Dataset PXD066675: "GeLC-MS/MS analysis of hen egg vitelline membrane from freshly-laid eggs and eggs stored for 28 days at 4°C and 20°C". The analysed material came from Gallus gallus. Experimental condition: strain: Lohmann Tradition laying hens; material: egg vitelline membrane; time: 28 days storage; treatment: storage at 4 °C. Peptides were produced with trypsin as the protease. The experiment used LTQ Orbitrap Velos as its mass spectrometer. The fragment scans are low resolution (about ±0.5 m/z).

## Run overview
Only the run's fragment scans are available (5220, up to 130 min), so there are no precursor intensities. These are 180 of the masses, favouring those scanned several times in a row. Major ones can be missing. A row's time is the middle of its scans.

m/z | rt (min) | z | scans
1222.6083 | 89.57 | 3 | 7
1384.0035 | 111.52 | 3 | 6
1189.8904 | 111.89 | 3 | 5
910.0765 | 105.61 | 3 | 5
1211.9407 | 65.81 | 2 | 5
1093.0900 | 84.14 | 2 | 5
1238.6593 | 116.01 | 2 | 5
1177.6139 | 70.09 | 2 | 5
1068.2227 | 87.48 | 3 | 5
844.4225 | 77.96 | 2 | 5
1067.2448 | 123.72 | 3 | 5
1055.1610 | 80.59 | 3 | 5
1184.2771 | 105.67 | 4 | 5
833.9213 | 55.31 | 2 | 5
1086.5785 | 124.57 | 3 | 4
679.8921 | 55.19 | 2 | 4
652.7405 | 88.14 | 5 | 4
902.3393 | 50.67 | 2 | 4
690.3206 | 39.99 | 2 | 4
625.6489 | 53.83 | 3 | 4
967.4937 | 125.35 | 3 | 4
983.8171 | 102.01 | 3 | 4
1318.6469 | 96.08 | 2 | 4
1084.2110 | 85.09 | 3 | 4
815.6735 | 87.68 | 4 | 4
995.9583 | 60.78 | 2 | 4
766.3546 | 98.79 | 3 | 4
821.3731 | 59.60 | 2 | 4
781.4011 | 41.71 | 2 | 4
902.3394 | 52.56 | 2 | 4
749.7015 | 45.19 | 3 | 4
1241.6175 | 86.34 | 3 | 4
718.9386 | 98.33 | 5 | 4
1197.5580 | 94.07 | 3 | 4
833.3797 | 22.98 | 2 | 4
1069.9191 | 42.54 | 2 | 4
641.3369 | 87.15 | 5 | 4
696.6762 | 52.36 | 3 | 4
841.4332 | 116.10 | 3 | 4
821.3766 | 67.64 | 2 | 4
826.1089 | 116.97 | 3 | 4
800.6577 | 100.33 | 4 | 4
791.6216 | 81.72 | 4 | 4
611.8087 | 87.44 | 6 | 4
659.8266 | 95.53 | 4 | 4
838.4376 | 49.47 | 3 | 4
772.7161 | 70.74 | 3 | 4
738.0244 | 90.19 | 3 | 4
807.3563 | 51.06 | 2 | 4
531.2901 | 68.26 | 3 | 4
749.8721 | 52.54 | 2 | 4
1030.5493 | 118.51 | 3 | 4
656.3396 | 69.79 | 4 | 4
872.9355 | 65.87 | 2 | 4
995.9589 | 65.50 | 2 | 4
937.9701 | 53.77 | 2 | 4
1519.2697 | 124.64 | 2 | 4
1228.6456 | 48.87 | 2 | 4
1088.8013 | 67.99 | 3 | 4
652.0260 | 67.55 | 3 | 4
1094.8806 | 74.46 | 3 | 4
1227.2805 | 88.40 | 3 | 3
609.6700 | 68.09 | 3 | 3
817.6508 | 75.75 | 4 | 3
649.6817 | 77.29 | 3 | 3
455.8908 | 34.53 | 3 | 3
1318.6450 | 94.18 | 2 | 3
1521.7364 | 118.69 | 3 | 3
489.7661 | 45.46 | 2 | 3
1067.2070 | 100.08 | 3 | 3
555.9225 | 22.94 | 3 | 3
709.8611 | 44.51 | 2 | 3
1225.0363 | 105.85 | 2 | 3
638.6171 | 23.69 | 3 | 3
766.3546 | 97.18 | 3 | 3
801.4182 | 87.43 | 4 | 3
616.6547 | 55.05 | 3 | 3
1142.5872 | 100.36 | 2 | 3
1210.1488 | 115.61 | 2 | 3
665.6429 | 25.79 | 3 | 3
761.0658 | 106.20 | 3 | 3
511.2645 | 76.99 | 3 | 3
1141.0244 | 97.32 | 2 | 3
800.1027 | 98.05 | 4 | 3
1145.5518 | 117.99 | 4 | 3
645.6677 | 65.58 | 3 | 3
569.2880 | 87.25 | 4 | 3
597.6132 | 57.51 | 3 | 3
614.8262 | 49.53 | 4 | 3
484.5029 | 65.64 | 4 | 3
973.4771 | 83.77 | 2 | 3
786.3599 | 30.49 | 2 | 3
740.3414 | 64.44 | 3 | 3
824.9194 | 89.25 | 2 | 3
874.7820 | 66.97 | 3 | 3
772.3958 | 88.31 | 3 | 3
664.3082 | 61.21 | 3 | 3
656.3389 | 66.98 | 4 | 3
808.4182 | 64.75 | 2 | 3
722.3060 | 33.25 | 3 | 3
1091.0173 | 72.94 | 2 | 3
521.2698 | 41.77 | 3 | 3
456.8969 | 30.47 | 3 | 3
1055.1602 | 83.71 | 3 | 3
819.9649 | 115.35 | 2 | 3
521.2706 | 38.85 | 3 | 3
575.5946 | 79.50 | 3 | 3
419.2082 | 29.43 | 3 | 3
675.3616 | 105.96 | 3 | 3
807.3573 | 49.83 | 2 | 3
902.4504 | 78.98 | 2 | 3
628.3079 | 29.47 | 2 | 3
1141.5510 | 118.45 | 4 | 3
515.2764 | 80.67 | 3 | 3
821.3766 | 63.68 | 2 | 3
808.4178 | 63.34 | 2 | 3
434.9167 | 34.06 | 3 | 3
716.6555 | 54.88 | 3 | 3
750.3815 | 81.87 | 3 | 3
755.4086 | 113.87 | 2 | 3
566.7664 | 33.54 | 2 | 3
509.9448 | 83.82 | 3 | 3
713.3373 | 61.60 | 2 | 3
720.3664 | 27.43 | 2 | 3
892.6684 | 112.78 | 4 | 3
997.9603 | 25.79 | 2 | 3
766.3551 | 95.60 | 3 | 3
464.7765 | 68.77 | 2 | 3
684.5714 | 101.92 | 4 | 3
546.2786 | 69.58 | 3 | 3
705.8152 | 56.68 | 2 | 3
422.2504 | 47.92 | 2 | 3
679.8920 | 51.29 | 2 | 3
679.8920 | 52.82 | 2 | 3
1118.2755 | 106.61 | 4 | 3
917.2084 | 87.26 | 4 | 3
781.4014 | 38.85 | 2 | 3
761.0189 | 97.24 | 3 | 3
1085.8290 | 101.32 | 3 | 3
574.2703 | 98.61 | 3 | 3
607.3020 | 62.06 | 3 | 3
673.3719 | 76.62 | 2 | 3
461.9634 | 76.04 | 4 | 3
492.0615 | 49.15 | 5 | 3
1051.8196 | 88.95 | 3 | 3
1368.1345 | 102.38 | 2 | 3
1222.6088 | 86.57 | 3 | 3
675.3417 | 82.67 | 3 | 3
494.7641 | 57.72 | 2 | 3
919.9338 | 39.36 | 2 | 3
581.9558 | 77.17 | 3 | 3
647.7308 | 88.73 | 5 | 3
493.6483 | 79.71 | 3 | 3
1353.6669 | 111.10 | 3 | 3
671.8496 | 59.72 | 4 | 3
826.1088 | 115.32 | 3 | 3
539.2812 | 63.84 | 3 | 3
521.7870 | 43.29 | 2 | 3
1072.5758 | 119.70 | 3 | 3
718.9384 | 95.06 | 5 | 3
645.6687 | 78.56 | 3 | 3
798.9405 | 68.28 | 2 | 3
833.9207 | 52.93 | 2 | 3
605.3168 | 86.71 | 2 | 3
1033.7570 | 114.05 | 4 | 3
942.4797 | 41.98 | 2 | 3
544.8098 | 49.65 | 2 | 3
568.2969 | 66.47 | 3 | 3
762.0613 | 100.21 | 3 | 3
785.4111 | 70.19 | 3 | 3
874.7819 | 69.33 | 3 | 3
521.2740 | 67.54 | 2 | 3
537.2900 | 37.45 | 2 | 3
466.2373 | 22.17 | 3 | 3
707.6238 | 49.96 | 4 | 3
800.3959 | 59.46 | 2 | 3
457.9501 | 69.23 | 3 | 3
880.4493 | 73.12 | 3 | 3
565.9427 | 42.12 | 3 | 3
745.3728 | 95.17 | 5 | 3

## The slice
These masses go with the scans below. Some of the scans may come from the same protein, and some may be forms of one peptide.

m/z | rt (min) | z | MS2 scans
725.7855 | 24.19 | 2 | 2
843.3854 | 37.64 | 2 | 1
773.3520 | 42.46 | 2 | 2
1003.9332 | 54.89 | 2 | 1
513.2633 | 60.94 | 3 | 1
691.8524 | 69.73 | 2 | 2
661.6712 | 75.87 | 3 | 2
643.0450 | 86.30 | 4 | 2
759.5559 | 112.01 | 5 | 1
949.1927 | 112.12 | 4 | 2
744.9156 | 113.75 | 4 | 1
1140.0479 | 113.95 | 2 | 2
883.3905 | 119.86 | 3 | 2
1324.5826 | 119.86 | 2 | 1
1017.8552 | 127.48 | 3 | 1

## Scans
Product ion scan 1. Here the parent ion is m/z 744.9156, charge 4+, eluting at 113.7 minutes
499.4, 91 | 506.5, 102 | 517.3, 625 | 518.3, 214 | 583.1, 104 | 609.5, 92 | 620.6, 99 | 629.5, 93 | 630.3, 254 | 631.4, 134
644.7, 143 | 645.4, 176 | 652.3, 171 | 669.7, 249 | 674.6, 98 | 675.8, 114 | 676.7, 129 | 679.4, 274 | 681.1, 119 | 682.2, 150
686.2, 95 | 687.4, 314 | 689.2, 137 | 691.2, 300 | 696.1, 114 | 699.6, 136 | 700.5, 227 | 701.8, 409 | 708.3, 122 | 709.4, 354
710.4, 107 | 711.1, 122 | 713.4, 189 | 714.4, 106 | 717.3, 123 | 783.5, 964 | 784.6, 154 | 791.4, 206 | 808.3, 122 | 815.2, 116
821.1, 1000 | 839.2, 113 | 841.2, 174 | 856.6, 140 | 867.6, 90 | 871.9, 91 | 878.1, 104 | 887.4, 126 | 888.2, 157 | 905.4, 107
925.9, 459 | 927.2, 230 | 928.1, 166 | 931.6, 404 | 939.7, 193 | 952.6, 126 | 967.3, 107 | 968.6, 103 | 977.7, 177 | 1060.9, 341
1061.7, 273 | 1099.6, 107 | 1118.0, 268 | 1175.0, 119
Peptide candidates:
  AIIANKDILATN(deam)GVVHFVNELLIPDSAK - 0.85
  another sequence or form - 0.15
Annotation: [(517.3, "y5"), (518.3, "y5 iso1"), (630.3, "y6"), (631.4, "y6 iso1"), (709.4, "b7-17"), (710.4, "b7-17 iso1"), (783.5, "b22^3 or y22-18^3"), (791.4, "y14^2"), (821.1, "b23^3"), (841.2, "y15^2"), (856.6, "y8"), (927.2, "y17^2"), (931.6, "y26^3"), (939.7, "b18^2"), (952.6, "b9"), (977.7, "y18^2"), (1099.6, "y10")]

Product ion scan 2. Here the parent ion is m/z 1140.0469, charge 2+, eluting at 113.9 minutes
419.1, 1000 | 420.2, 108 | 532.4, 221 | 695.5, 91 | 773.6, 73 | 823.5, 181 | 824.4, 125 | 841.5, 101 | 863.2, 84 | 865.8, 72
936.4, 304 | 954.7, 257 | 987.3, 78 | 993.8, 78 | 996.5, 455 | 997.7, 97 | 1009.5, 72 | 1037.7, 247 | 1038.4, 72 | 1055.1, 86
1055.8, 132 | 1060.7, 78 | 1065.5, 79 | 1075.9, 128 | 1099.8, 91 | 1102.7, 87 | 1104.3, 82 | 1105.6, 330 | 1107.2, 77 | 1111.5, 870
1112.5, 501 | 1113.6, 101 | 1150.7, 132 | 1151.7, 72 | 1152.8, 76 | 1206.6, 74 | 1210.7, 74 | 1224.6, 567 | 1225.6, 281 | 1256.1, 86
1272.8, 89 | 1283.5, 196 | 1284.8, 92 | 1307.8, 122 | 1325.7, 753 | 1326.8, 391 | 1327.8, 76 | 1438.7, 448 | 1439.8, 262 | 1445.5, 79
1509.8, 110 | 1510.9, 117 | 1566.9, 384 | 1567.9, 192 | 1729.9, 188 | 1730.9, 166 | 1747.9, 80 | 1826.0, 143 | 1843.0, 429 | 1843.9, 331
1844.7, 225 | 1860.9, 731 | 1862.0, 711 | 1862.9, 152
Peptide candidates:
  GTIYDYGALTIDGDEYIPFR - 0.99
Annotation: [(419.1, "y3"), (420.2, "y3 iso1"), (532.4, "y4"), (695.5, "y5"), (823.5, "b8-18"), (824.4, "y6"), (841.5, "b8"), (865.8, "y15^2"), (936.4, "b9-18"), (954.7, "b9"), (996.5, "y8"), (997.7, "y8 iso1"), (1102.7, "y19-18^2"), (1111.5, "y9"), (1112.5, "y9 iso1"), (1206.6, "y10-18"), (1224.6, "y10"), (1225.6, "y10 iso1"), (1283.5, "b12"), (1325.7, "y11"), (1326.8, "y11 iso1"), (1438.7, "y12"), (1439.8, "y12 iso1"), (1509.8, "y13"), (1510.9, "y13 iso1"), (1566.9, "y14"), (1567.9, "y14 iso1"), (1729.9, "y15"), (1730.9, "y15 iso1"), (1747.9, "b16"), (1860.9, "b17"), (1862.0, "b17 iso1")]

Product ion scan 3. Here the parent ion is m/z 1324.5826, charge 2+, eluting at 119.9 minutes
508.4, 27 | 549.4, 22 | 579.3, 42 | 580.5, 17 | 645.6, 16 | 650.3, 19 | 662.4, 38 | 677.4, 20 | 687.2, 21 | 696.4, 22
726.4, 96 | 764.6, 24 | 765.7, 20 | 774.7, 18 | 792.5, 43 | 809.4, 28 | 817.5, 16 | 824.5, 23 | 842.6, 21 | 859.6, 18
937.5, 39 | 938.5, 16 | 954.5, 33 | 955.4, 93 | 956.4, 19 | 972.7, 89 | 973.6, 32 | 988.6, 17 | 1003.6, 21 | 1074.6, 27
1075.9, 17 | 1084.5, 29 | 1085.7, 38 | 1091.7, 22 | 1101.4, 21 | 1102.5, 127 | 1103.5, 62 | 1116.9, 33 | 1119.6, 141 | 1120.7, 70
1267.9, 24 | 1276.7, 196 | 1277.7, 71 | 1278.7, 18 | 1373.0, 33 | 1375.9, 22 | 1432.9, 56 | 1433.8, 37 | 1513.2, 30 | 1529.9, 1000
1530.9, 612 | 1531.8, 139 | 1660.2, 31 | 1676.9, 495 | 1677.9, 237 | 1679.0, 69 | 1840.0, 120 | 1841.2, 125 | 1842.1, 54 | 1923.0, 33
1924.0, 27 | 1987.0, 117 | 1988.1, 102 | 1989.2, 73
Peptide candidates:
  NFDGDIFYFPGVC(cam)NYIFASNC(cam)K - 0.99
Annotation: [(508.4, "y4"), (549.4, "b5"), (579.3, "y5"), (580.5, "y5 iso1"), (662.4, "b6"), (726.4, "y6"), (792.5, "b7-17"), (809.4, "b7"), (954.5, "b8-18"), (955.4, "b8-17"), (956.4, "b8-17 iso1"), (972.7, "b8"), (973.6, "b8 iso1"), (1091.7, "a9"), (1101.4, "b9-18"), (1102.5, "b9-17"), (1103.5, "b9-17 iso1"), (1116.9, "y9"), (1119.6, "b9"), (1120.7, "b9 iso1"), (1267.9, "y21^2"), (1276.7, "y10"), (1277.7, "y10 iso1"), (1375.9, "y11"), (1432.9, "y12"), (1433.8, "y12 iso1"), (1529.9, "y13"), (1530.9, "y13 iso1"), (1676.9, "y14"), (1677.9, "y14 iso1"), (1840.0, "y15"), (1841.2, "y15 iso1"), (1923.0, "b16"), (1924.0, "b16 iso1"), (1987.0, "y16"), (1988.1, "y16 iso1")]

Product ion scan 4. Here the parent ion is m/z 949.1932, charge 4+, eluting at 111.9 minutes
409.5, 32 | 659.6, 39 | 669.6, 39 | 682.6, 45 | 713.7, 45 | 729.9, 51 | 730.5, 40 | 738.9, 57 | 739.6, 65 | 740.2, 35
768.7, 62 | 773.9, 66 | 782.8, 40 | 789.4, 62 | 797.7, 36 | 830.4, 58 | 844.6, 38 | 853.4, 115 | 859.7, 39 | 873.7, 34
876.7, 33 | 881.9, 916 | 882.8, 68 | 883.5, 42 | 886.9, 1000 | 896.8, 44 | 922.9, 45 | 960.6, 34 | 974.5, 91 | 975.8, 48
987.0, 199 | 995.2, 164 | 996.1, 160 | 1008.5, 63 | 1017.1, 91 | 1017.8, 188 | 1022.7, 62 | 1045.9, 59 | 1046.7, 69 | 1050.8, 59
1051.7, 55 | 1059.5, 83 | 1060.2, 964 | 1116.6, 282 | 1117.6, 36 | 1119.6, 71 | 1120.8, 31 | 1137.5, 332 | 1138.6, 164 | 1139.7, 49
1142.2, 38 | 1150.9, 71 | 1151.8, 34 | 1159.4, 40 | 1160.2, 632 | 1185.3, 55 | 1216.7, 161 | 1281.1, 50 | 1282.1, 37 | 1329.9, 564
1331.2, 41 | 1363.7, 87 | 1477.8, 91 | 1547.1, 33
Peptide candidates:
  QIEC(cam)QAEDYPEISIEQVGQVVQC(cam)DVHYGLVC(cam)K - 0.99
Annotation: [(730.5, "b6"), (853.4, "y14^2"), (876.7, "y7"), (881.9, "y15^2"), (886.9, "y23^3"), (974.5, "b8"), (995.2, "y17^2"), (1017.1, "b17^2"), (1059.5, "y18^2"), (1119.6, "b9-18"), (1120.8, "b9-18 iso1"), (1137.5, "b9"), (1138.6, "b9 iso1"), (1363.7, "b11"), (1477.8, "y12")]

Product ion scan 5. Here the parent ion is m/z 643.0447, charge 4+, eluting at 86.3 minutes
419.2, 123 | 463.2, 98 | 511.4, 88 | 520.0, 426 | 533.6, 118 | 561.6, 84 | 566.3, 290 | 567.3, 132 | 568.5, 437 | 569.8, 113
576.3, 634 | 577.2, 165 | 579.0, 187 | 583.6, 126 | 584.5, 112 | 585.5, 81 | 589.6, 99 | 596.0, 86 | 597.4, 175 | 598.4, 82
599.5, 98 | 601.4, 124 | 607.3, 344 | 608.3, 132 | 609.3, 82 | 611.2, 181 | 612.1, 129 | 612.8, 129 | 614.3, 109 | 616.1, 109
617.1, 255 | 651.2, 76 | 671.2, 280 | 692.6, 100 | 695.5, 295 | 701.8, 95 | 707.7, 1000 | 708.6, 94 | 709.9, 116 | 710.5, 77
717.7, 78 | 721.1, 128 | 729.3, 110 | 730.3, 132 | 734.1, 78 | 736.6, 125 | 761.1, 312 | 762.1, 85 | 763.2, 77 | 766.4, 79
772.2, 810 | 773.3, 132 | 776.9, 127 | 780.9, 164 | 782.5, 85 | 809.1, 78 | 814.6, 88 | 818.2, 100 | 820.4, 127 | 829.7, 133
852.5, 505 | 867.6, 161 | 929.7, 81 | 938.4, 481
Peptide candidates:
  RFDFEGDC(cam)EYVLIQNYC(cam)GRK - 0.99
Annotation: [(419.2, "b3"), (566.3, "b4"), (567.3, "b4 iso1"), (568.5, "y13^3"), (576.3, "y9^2"), (579.0, "b9^2"), (651.2, "b10-18^2"), (695.5, "b5"), (707.7, "y11^2"), (709.9, "b11^2"), (766.4, "b12^2"), (772.2, "y12^2"), (867.6, "b7"), (938.4, "y15^2")]

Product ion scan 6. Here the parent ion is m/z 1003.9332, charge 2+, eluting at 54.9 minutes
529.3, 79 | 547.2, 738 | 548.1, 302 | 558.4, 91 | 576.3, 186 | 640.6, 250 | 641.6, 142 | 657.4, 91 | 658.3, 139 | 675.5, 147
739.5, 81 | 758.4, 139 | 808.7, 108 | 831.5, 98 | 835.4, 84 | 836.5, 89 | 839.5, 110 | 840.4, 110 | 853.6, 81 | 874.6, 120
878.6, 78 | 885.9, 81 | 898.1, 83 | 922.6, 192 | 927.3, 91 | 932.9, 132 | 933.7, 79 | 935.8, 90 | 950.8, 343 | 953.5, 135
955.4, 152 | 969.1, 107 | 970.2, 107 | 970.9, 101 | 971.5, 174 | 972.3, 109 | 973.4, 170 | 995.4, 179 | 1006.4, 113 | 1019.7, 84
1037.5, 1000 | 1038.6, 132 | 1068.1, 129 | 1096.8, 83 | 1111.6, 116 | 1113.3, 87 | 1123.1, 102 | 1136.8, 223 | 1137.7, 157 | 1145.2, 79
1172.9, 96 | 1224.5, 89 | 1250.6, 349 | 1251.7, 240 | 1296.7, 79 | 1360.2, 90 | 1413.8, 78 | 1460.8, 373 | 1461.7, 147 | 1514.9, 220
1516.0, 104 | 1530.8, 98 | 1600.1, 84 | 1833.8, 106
Peptide candidates:
  SLEYTYNVDSC(cam)QPTC(pam)R - 0.70
  another sequence or form - 0.30
Annotation: [(529.3, "y4-18"), (547.2, "y4"), (548.1, "y4 iso1"), (576.3, "b5-18"), (675.5, "y5"), (739.5, "b6-18"), (835.4, "y6"), (839.5, "y13^2"), (853.6, "b7-18"), (922.6, "y7"), (953.5, "b8-17"), (995.4, "parent-18^2"), (1019.7, "y8-18"), (1037.5, "y8"), (1038.6, "y8 iso1"), (1136.8, "y9"), (1137.7, "y9 iso1"), (1172.9, "b10"), (1250.6, "y10"), (1251.7, "y10 iso1"), (1413.8, "y11"), (1460.8, "b12"), (1461.7, "b12 iso1"), (1514.9, "y12"), (1516.0, "y12 iso1")]

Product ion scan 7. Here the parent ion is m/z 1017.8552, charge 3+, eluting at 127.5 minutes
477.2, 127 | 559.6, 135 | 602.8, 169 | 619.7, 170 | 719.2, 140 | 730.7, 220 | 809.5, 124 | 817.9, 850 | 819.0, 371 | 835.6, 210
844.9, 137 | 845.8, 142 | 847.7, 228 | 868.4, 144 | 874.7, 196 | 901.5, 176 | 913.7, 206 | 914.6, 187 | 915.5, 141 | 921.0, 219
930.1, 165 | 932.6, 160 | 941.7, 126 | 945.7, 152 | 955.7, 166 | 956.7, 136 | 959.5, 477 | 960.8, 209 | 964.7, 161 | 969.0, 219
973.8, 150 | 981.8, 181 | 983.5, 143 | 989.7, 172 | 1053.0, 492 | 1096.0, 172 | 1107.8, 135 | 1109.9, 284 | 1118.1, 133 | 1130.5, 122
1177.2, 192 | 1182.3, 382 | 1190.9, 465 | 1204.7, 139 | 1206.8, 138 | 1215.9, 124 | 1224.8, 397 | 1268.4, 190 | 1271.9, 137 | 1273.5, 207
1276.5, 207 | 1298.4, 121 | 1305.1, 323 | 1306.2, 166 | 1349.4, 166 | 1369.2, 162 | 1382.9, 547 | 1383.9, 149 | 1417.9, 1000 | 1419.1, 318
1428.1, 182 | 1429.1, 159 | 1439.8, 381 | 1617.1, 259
Peptide candidates:
  SLDDGALYIVEQIPTLVEYSDQTNVLR - 0.99
Annotation: [(559.6, "b6"), (719.2, "y12^2"), (730.7, "y6"), (817.9, "y14^2"), (835.6, "b8"), (845.8, "y7"), (874.7, "y15^2"), (932.6, "y8"), (1053.0, "y18^2"), (1190.9, "y20^2"), (1206.8, "y10-18"), (1224.8, "y10"), (1276.5, "b23^2"), (1382.9, "b25^2"), (1417.9, "b13"), (1419.1, "b13 iso1")]

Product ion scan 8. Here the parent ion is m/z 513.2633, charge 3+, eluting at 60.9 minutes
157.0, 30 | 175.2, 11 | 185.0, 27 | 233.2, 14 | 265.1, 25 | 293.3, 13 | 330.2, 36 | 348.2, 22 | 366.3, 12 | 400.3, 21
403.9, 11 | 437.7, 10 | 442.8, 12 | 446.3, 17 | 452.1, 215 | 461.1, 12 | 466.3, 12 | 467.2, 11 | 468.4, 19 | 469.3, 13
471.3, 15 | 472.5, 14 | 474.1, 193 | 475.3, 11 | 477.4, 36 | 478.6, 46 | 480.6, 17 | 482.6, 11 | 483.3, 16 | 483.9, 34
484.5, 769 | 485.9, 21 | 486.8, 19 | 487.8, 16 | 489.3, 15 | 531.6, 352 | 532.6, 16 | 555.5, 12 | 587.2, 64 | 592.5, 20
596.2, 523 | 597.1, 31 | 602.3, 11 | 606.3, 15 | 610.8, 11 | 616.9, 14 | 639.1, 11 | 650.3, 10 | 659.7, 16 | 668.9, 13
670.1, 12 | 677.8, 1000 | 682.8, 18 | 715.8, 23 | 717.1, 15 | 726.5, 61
Peptide candidates:
  SPYEDFNIQIRR - 0.99
Annotation: [(185.0, "b2"), (330.2, "b3-18"), (348.2, "b3"), (400.3, "y6^2"), (452.1, "y10^3"), (474.1, "y7^2"), (477.4, "b4"), (483.9, "b8^2"), (531.6, "y8^2"), (596.2, "y9^2"), (677.8, "y10^2")]

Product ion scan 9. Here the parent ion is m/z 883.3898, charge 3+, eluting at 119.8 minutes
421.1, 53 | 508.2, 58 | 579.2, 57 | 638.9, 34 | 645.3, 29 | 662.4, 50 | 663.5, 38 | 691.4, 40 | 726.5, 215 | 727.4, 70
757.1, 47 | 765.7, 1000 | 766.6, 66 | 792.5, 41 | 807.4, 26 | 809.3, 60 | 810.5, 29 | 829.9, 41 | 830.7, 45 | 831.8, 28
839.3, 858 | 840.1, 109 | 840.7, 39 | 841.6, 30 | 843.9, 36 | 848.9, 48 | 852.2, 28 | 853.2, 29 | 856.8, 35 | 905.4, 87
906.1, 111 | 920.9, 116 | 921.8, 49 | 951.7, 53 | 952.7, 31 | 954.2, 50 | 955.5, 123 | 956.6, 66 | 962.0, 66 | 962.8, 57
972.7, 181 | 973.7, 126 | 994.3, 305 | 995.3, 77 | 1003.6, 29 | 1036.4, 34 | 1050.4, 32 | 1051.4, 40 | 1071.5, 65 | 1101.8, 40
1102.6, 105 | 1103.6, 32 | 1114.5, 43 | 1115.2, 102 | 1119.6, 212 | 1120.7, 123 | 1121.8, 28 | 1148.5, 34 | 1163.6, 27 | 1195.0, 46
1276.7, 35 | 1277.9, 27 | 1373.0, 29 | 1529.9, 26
The same neutral mass as scan 3, in a different charge state and at about the same time. Recurring here: that scan's b6, b7, b8, b9, y4, y5, y6 and y10.
Peptide candidates:
  NFDGDIFYFPGVC(cam)NYIFASNC(cam)K - 0.99
Annotation: [(421.1, "y3"), (508.2, "y4"), (579.2, "y5"), (645.3, "b6-17"), (662.4, "b6"), (726.5, "y6"), (727.4, "y6 iso1"), (765.7, "y13^2"), (809.3, "b7"), (839.3, "y7"), (905.4, "b15^2"), (920.9, "y15^2"), (955.5, "b8-17"), (956.6, "b8-17 iso1"), (962.0, "b16^2"), (972.7, "b8"), (973.7, "b8 iso1"), (994.3, "y16^2"), (1050.4, "y17^2"), (1102.6, "b9-17"), (1103.6, "b9-17 iso1"), (1114.5, "b19^2"), (1119.6, "b9"), (1120.7, "b9 iso1"), (1276.7, "y10")]

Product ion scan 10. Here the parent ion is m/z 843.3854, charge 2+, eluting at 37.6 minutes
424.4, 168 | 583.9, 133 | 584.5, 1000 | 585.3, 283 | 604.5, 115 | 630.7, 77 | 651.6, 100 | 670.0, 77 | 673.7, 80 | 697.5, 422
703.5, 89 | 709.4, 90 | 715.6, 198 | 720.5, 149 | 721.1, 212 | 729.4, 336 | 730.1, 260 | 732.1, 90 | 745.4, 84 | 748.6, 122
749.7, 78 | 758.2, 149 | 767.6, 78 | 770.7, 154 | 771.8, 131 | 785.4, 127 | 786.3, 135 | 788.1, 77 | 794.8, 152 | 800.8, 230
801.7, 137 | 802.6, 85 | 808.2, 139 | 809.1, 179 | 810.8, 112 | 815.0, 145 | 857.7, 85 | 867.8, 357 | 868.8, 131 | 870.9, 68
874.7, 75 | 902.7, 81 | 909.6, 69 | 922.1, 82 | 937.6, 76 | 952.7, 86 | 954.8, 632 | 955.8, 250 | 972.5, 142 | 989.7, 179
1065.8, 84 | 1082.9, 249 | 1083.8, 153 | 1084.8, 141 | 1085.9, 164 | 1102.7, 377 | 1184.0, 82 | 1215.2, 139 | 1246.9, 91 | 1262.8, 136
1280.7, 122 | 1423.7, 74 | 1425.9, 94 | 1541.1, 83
Peptide candidates:
  VEC(cam)NTQSGLIC(cam)YNK - 0.99
Annotation: [(424.4, "y3"), (584.5, "y4"), (585.3, "y4 iso1"), (604.5, "b5"), (697.5, "y5"), (715.6, "b6-17"), (729.4, "y12^2"), (810.8, "y6"), (867.8, "y7"), (868.8, "y7 iso1"), (937.6, "y8-17"), (954.8, "y8"), (955.8, "y8 iso1"), (989.7, "b9"), (1082.9, "y9"), (1083.8, "y9 iso1"), (1102.7, "b10"), (1262.8, "b11"), (1425.9, "b12")]

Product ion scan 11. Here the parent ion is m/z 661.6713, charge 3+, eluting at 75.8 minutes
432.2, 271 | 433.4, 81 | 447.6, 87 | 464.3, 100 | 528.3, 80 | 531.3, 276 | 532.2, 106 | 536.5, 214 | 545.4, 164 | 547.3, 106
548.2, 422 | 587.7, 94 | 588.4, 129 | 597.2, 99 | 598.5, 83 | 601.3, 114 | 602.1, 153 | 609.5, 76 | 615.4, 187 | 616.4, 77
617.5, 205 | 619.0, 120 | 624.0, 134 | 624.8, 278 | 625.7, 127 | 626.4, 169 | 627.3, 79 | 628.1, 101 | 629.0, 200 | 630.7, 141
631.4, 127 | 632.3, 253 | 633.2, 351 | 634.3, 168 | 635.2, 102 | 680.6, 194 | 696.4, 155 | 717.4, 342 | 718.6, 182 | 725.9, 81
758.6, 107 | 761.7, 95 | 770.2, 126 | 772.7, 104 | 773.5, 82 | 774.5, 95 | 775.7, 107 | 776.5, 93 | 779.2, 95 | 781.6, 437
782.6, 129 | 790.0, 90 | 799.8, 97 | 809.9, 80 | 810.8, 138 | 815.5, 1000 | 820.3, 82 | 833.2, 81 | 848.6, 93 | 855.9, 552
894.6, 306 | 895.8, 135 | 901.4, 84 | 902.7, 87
Peptide candidates:
  SWAQKQC(cam)SIITSEVFAK - 0.99
Annotation: [(548.2, "y10^2"), (601.3, "b5"), (602.1, "b10^2"), (628.1, "y11^2"), (680.6, "y6"), (781.6, "y7"), (782.6, "y7 iso1"), (809.9, "b14^2"), (820.3, "y14^2"), (855.9, "y15^2"), (894.6, "y8")]

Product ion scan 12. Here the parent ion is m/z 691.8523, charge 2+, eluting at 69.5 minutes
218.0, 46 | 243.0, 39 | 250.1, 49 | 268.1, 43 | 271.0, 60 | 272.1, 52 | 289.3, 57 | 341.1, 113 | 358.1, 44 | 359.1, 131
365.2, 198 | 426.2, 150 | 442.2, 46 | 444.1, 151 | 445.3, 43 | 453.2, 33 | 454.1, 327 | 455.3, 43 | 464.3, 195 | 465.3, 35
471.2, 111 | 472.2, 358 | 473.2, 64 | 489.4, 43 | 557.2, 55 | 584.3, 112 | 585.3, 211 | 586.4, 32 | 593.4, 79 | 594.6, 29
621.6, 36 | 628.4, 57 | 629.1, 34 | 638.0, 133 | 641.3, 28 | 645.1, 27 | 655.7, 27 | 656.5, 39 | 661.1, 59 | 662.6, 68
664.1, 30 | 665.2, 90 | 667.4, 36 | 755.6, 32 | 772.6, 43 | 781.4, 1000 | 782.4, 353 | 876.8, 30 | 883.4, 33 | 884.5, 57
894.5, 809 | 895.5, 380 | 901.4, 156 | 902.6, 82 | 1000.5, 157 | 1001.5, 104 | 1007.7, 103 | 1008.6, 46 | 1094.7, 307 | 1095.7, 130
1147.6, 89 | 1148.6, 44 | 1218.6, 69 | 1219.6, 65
Peptide candidates:
  QC(cam)SIITSEVFAK - 0.99
Annotation: [(218.0, "y2"), (289.3, "b2"), (341.1, "y6^2"), (358.1, "b3-18"), (359.1, "b3-17"), (365.2, "y3"), (464.3, "y4"), (465.3, "y4 iso1"), (471.2, "b4-18"), (472.2, "b4-17"), (473.2, "b4-17 iso1"), (489.4, "b4"), (584.3, "b5-18"), (585.3, "b5-17"), (586.4, "b5-17 iso1"), (593.4, "y5"), (594.6, "y5 iso1"), (781.4, "y7"), (782.4, "y7 iso1"), (894.5, "y8"), (895.5, "y8 iso1"), (901.4, "b8-18"), (902.6, "b8-18 iso1"), (1000.5, "b9-18"), (1007.7, "y9"), (1008.6, "y9 iso1"), (1094.7, "y10"), (1095.7, "y10 iso1"), (1147.6, "b10-18"), (1218.6, "b11-18")]

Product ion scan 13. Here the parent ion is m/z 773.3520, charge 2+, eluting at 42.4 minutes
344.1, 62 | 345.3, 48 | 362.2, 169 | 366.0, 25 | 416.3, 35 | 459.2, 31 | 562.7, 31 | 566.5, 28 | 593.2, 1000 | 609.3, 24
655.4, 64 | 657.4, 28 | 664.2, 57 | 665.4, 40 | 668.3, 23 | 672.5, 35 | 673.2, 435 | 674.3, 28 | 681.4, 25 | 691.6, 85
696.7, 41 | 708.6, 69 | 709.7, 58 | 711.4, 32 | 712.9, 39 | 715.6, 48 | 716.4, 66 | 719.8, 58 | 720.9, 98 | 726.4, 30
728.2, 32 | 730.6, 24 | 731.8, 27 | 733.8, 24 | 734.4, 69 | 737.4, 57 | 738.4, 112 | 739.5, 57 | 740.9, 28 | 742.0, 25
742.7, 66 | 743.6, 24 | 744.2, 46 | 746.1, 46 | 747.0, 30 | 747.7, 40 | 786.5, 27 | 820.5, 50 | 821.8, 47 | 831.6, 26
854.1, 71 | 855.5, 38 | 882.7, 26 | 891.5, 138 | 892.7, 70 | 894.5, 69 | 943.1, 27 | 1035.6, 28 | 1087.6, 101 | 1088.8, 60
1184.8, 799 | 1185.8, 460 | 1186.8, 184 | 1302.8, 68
Peptide candidates:
  NSC(cam)PPVAEEFGNPK - 0.99
Annotation: [(344.1, "b3-18"), (362.2, "b3"), (459.2, "b4"), (593.2, "y11^2"), (655.4, "b6"), (673.2, "y12^2"), (691.6, "y6"), (716.4, "y13^2"), (726.4, "b7"), (820.5, "y7"), (855.5, "b8"), (891.5, "y8"), (892.7, "y8 iso1"), (1087.6, "y10"), (1088.8, "y10 iso1"), (1184.8, "y11"), (1185.8, "y11 iso1"), (1302.8, "b12")]

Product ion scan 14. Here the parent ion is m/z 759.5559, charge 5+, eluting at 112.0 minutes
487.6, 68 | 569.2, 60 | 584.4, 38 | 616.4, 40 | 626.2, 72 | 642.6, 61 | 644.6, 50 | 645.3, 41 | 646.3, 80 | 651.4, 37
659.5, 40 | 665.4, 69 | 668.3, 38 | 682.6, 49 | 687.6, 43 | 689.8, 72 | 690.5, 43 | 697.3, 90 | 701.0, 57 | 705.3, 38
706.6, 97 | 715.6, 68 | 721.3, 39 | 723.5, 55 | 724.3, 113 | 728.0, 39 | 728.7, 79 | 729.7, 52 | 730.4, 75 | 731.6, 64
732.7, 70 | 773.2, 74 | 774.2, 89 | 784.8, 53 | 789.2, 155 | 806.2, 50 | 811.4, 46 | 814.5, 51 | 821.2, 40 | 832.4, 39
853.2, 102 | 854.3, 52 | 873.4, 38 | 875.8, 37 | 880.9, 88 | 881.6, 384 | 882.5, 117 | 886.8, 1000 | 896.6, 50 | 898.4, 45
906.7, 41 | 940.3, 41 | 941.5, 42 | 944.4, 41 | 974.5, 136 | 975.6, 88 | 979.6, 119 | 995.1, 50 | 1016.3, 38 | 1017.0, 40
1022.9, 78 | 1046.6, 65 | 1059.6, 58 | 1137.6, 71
The same neutral mass as scan 4, at another charge and at about the same time. The peaks in common include scan 4's b6, b8, b9, y14^2, y15^2 and y23^3.
Peptide candidates:
  QIEC(cam)QAEDYPEISIEQVGQVVQC(cam)DVHYGLVC(cam)K - 0.99
Annotation: [(730.4, "b6"), (789.2, "y13^2"), (853.2, "y14^2"), (881.6, "y15^2"), (886.8, "y23^3"), (974.5, "b8"), (979.6, "y25^3"), (1137.6, "b9")]

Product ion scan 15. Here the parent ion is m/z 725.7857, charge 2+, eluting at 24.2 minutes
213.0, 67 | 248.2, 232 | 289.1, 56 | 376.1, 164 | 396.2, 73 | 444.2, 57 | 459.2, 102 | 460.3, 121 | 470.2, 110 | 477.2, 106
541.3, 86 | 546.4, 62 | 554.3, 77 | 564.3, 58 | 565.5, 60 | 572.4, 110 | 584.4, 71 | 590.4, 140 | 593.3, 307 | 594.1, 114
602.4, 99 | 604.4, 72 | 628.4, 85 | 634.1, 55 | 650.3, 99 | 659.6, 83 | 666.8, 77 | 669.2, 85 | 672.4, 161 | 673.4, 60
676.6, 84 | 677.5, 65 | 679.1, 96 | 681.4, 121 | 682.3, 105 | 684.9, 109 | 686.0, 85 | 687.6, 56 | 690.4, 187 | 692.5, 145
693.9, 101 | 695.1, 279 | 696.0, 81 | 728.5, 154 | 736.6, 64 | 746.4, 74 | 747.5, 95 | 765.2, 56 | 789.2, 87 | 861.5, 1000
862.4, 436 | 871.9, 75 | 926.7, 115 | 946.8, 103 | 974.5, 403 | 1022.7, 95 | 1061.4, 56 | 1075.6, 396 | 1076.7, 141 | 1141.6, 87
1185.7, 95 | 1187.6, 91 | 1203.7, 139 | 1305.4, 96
Peptide candidates:
  SC(cam)QTLDM(ox)EC(cam)YK - 0.99
Annotation: [(248.2, "b2"), (376.1, "b3"), (460.3, "b4-17"), (470.2, "y3"), (477.2, "b4"), (572.4, "b5-18"), (590.4, "b5"), (602.4, "y9^2"), (746.4, "y5"), (861.5, "y6"), (862.4, "y6 iso1"), (974.5, "y7"), (1075.6, "y8"), (1076.7, "y8 iso1"), (1141.6, "b9"), (1203.7, "y9")]

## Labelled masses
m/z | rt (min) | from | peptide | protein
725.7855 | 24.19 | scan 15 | SC(cam)QTLDM(ox)EC(cam)YK | MUC5ACL
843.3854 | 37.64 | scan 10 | VEC(cam)NTQSGLIC(cam)YNK | MUC5ACL
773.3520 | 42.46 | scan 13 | NSC(cam)PPVAEEFGNPK | GPX3
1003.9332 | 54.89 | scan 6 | SLEYTYNVDSC(cam)QPTC(pam)R (uncertain) | MUC5ACL, if the peptide is right
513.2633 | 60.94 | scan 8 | SPYEDFNIQIRR | MUC5ACL
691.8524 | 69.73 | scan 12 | QC(cam)SIITSEVFAK | MUC5ACL
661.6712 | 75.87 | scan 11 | SWAQKQC(cam)SIITSEVFAK | MUC5ACL
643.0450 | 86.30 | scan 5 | RFDFEGDC(cam)EYVLIQNYC(cam)GRK | MUC5ACL
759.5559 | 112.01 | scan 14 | QIEC(cam)QAEDYPEISIEQVGQVVQC(cam)DVHYGLVC(cam)K | MUC5ACL
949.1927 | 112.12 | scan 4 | QIEC(cam)QAEDYPEISIEQVGQVVQC(cam)DVHYGLVC(cam)K | MUC5ACL
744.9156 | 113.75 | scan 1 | AIIANKDILATN(deam)GVVHFVNELLIPDSAK | Transforming growth factor-beta-induced protein ig-h3 (O42390)
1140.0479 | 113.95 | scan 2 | GTIYDYGALTIDGDEYIPFR | GPX3
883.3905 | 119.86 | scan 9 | NFDGDIFYFPGVC(cam)NYIFASNC(cam)K | MUC5ACL
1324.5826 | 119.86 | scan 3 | NFDGDIFYFPGVC(cam)NYIFASNC(cam)K | MUC5ACL
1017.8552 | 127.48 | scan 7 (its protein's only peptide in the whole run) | SLDDGALYIVEQIPTLVEYSDQTNVLR | PLBD1 (rests on one peptide)

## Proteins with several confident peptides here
- Scans 2 and 13: 2 peptides of Glutathione peroxidase (GPX3, A0A8V0YPR6). These scans cover residues 38-57 and 156-169 of its 223 residues.
- Scans 3, 4, 5, 8, 9, 10, 11, 12, 14 and 15: 8 peptides of VWFD domain-containing protein (MUC5ACL, A0A8V0ZNE4). These scans cover residues 93-126, 829-839, 921-940, 1092-1108, 1426-1439 and 1946-1977 of its 2139 residues. Scan 6 may belong here too.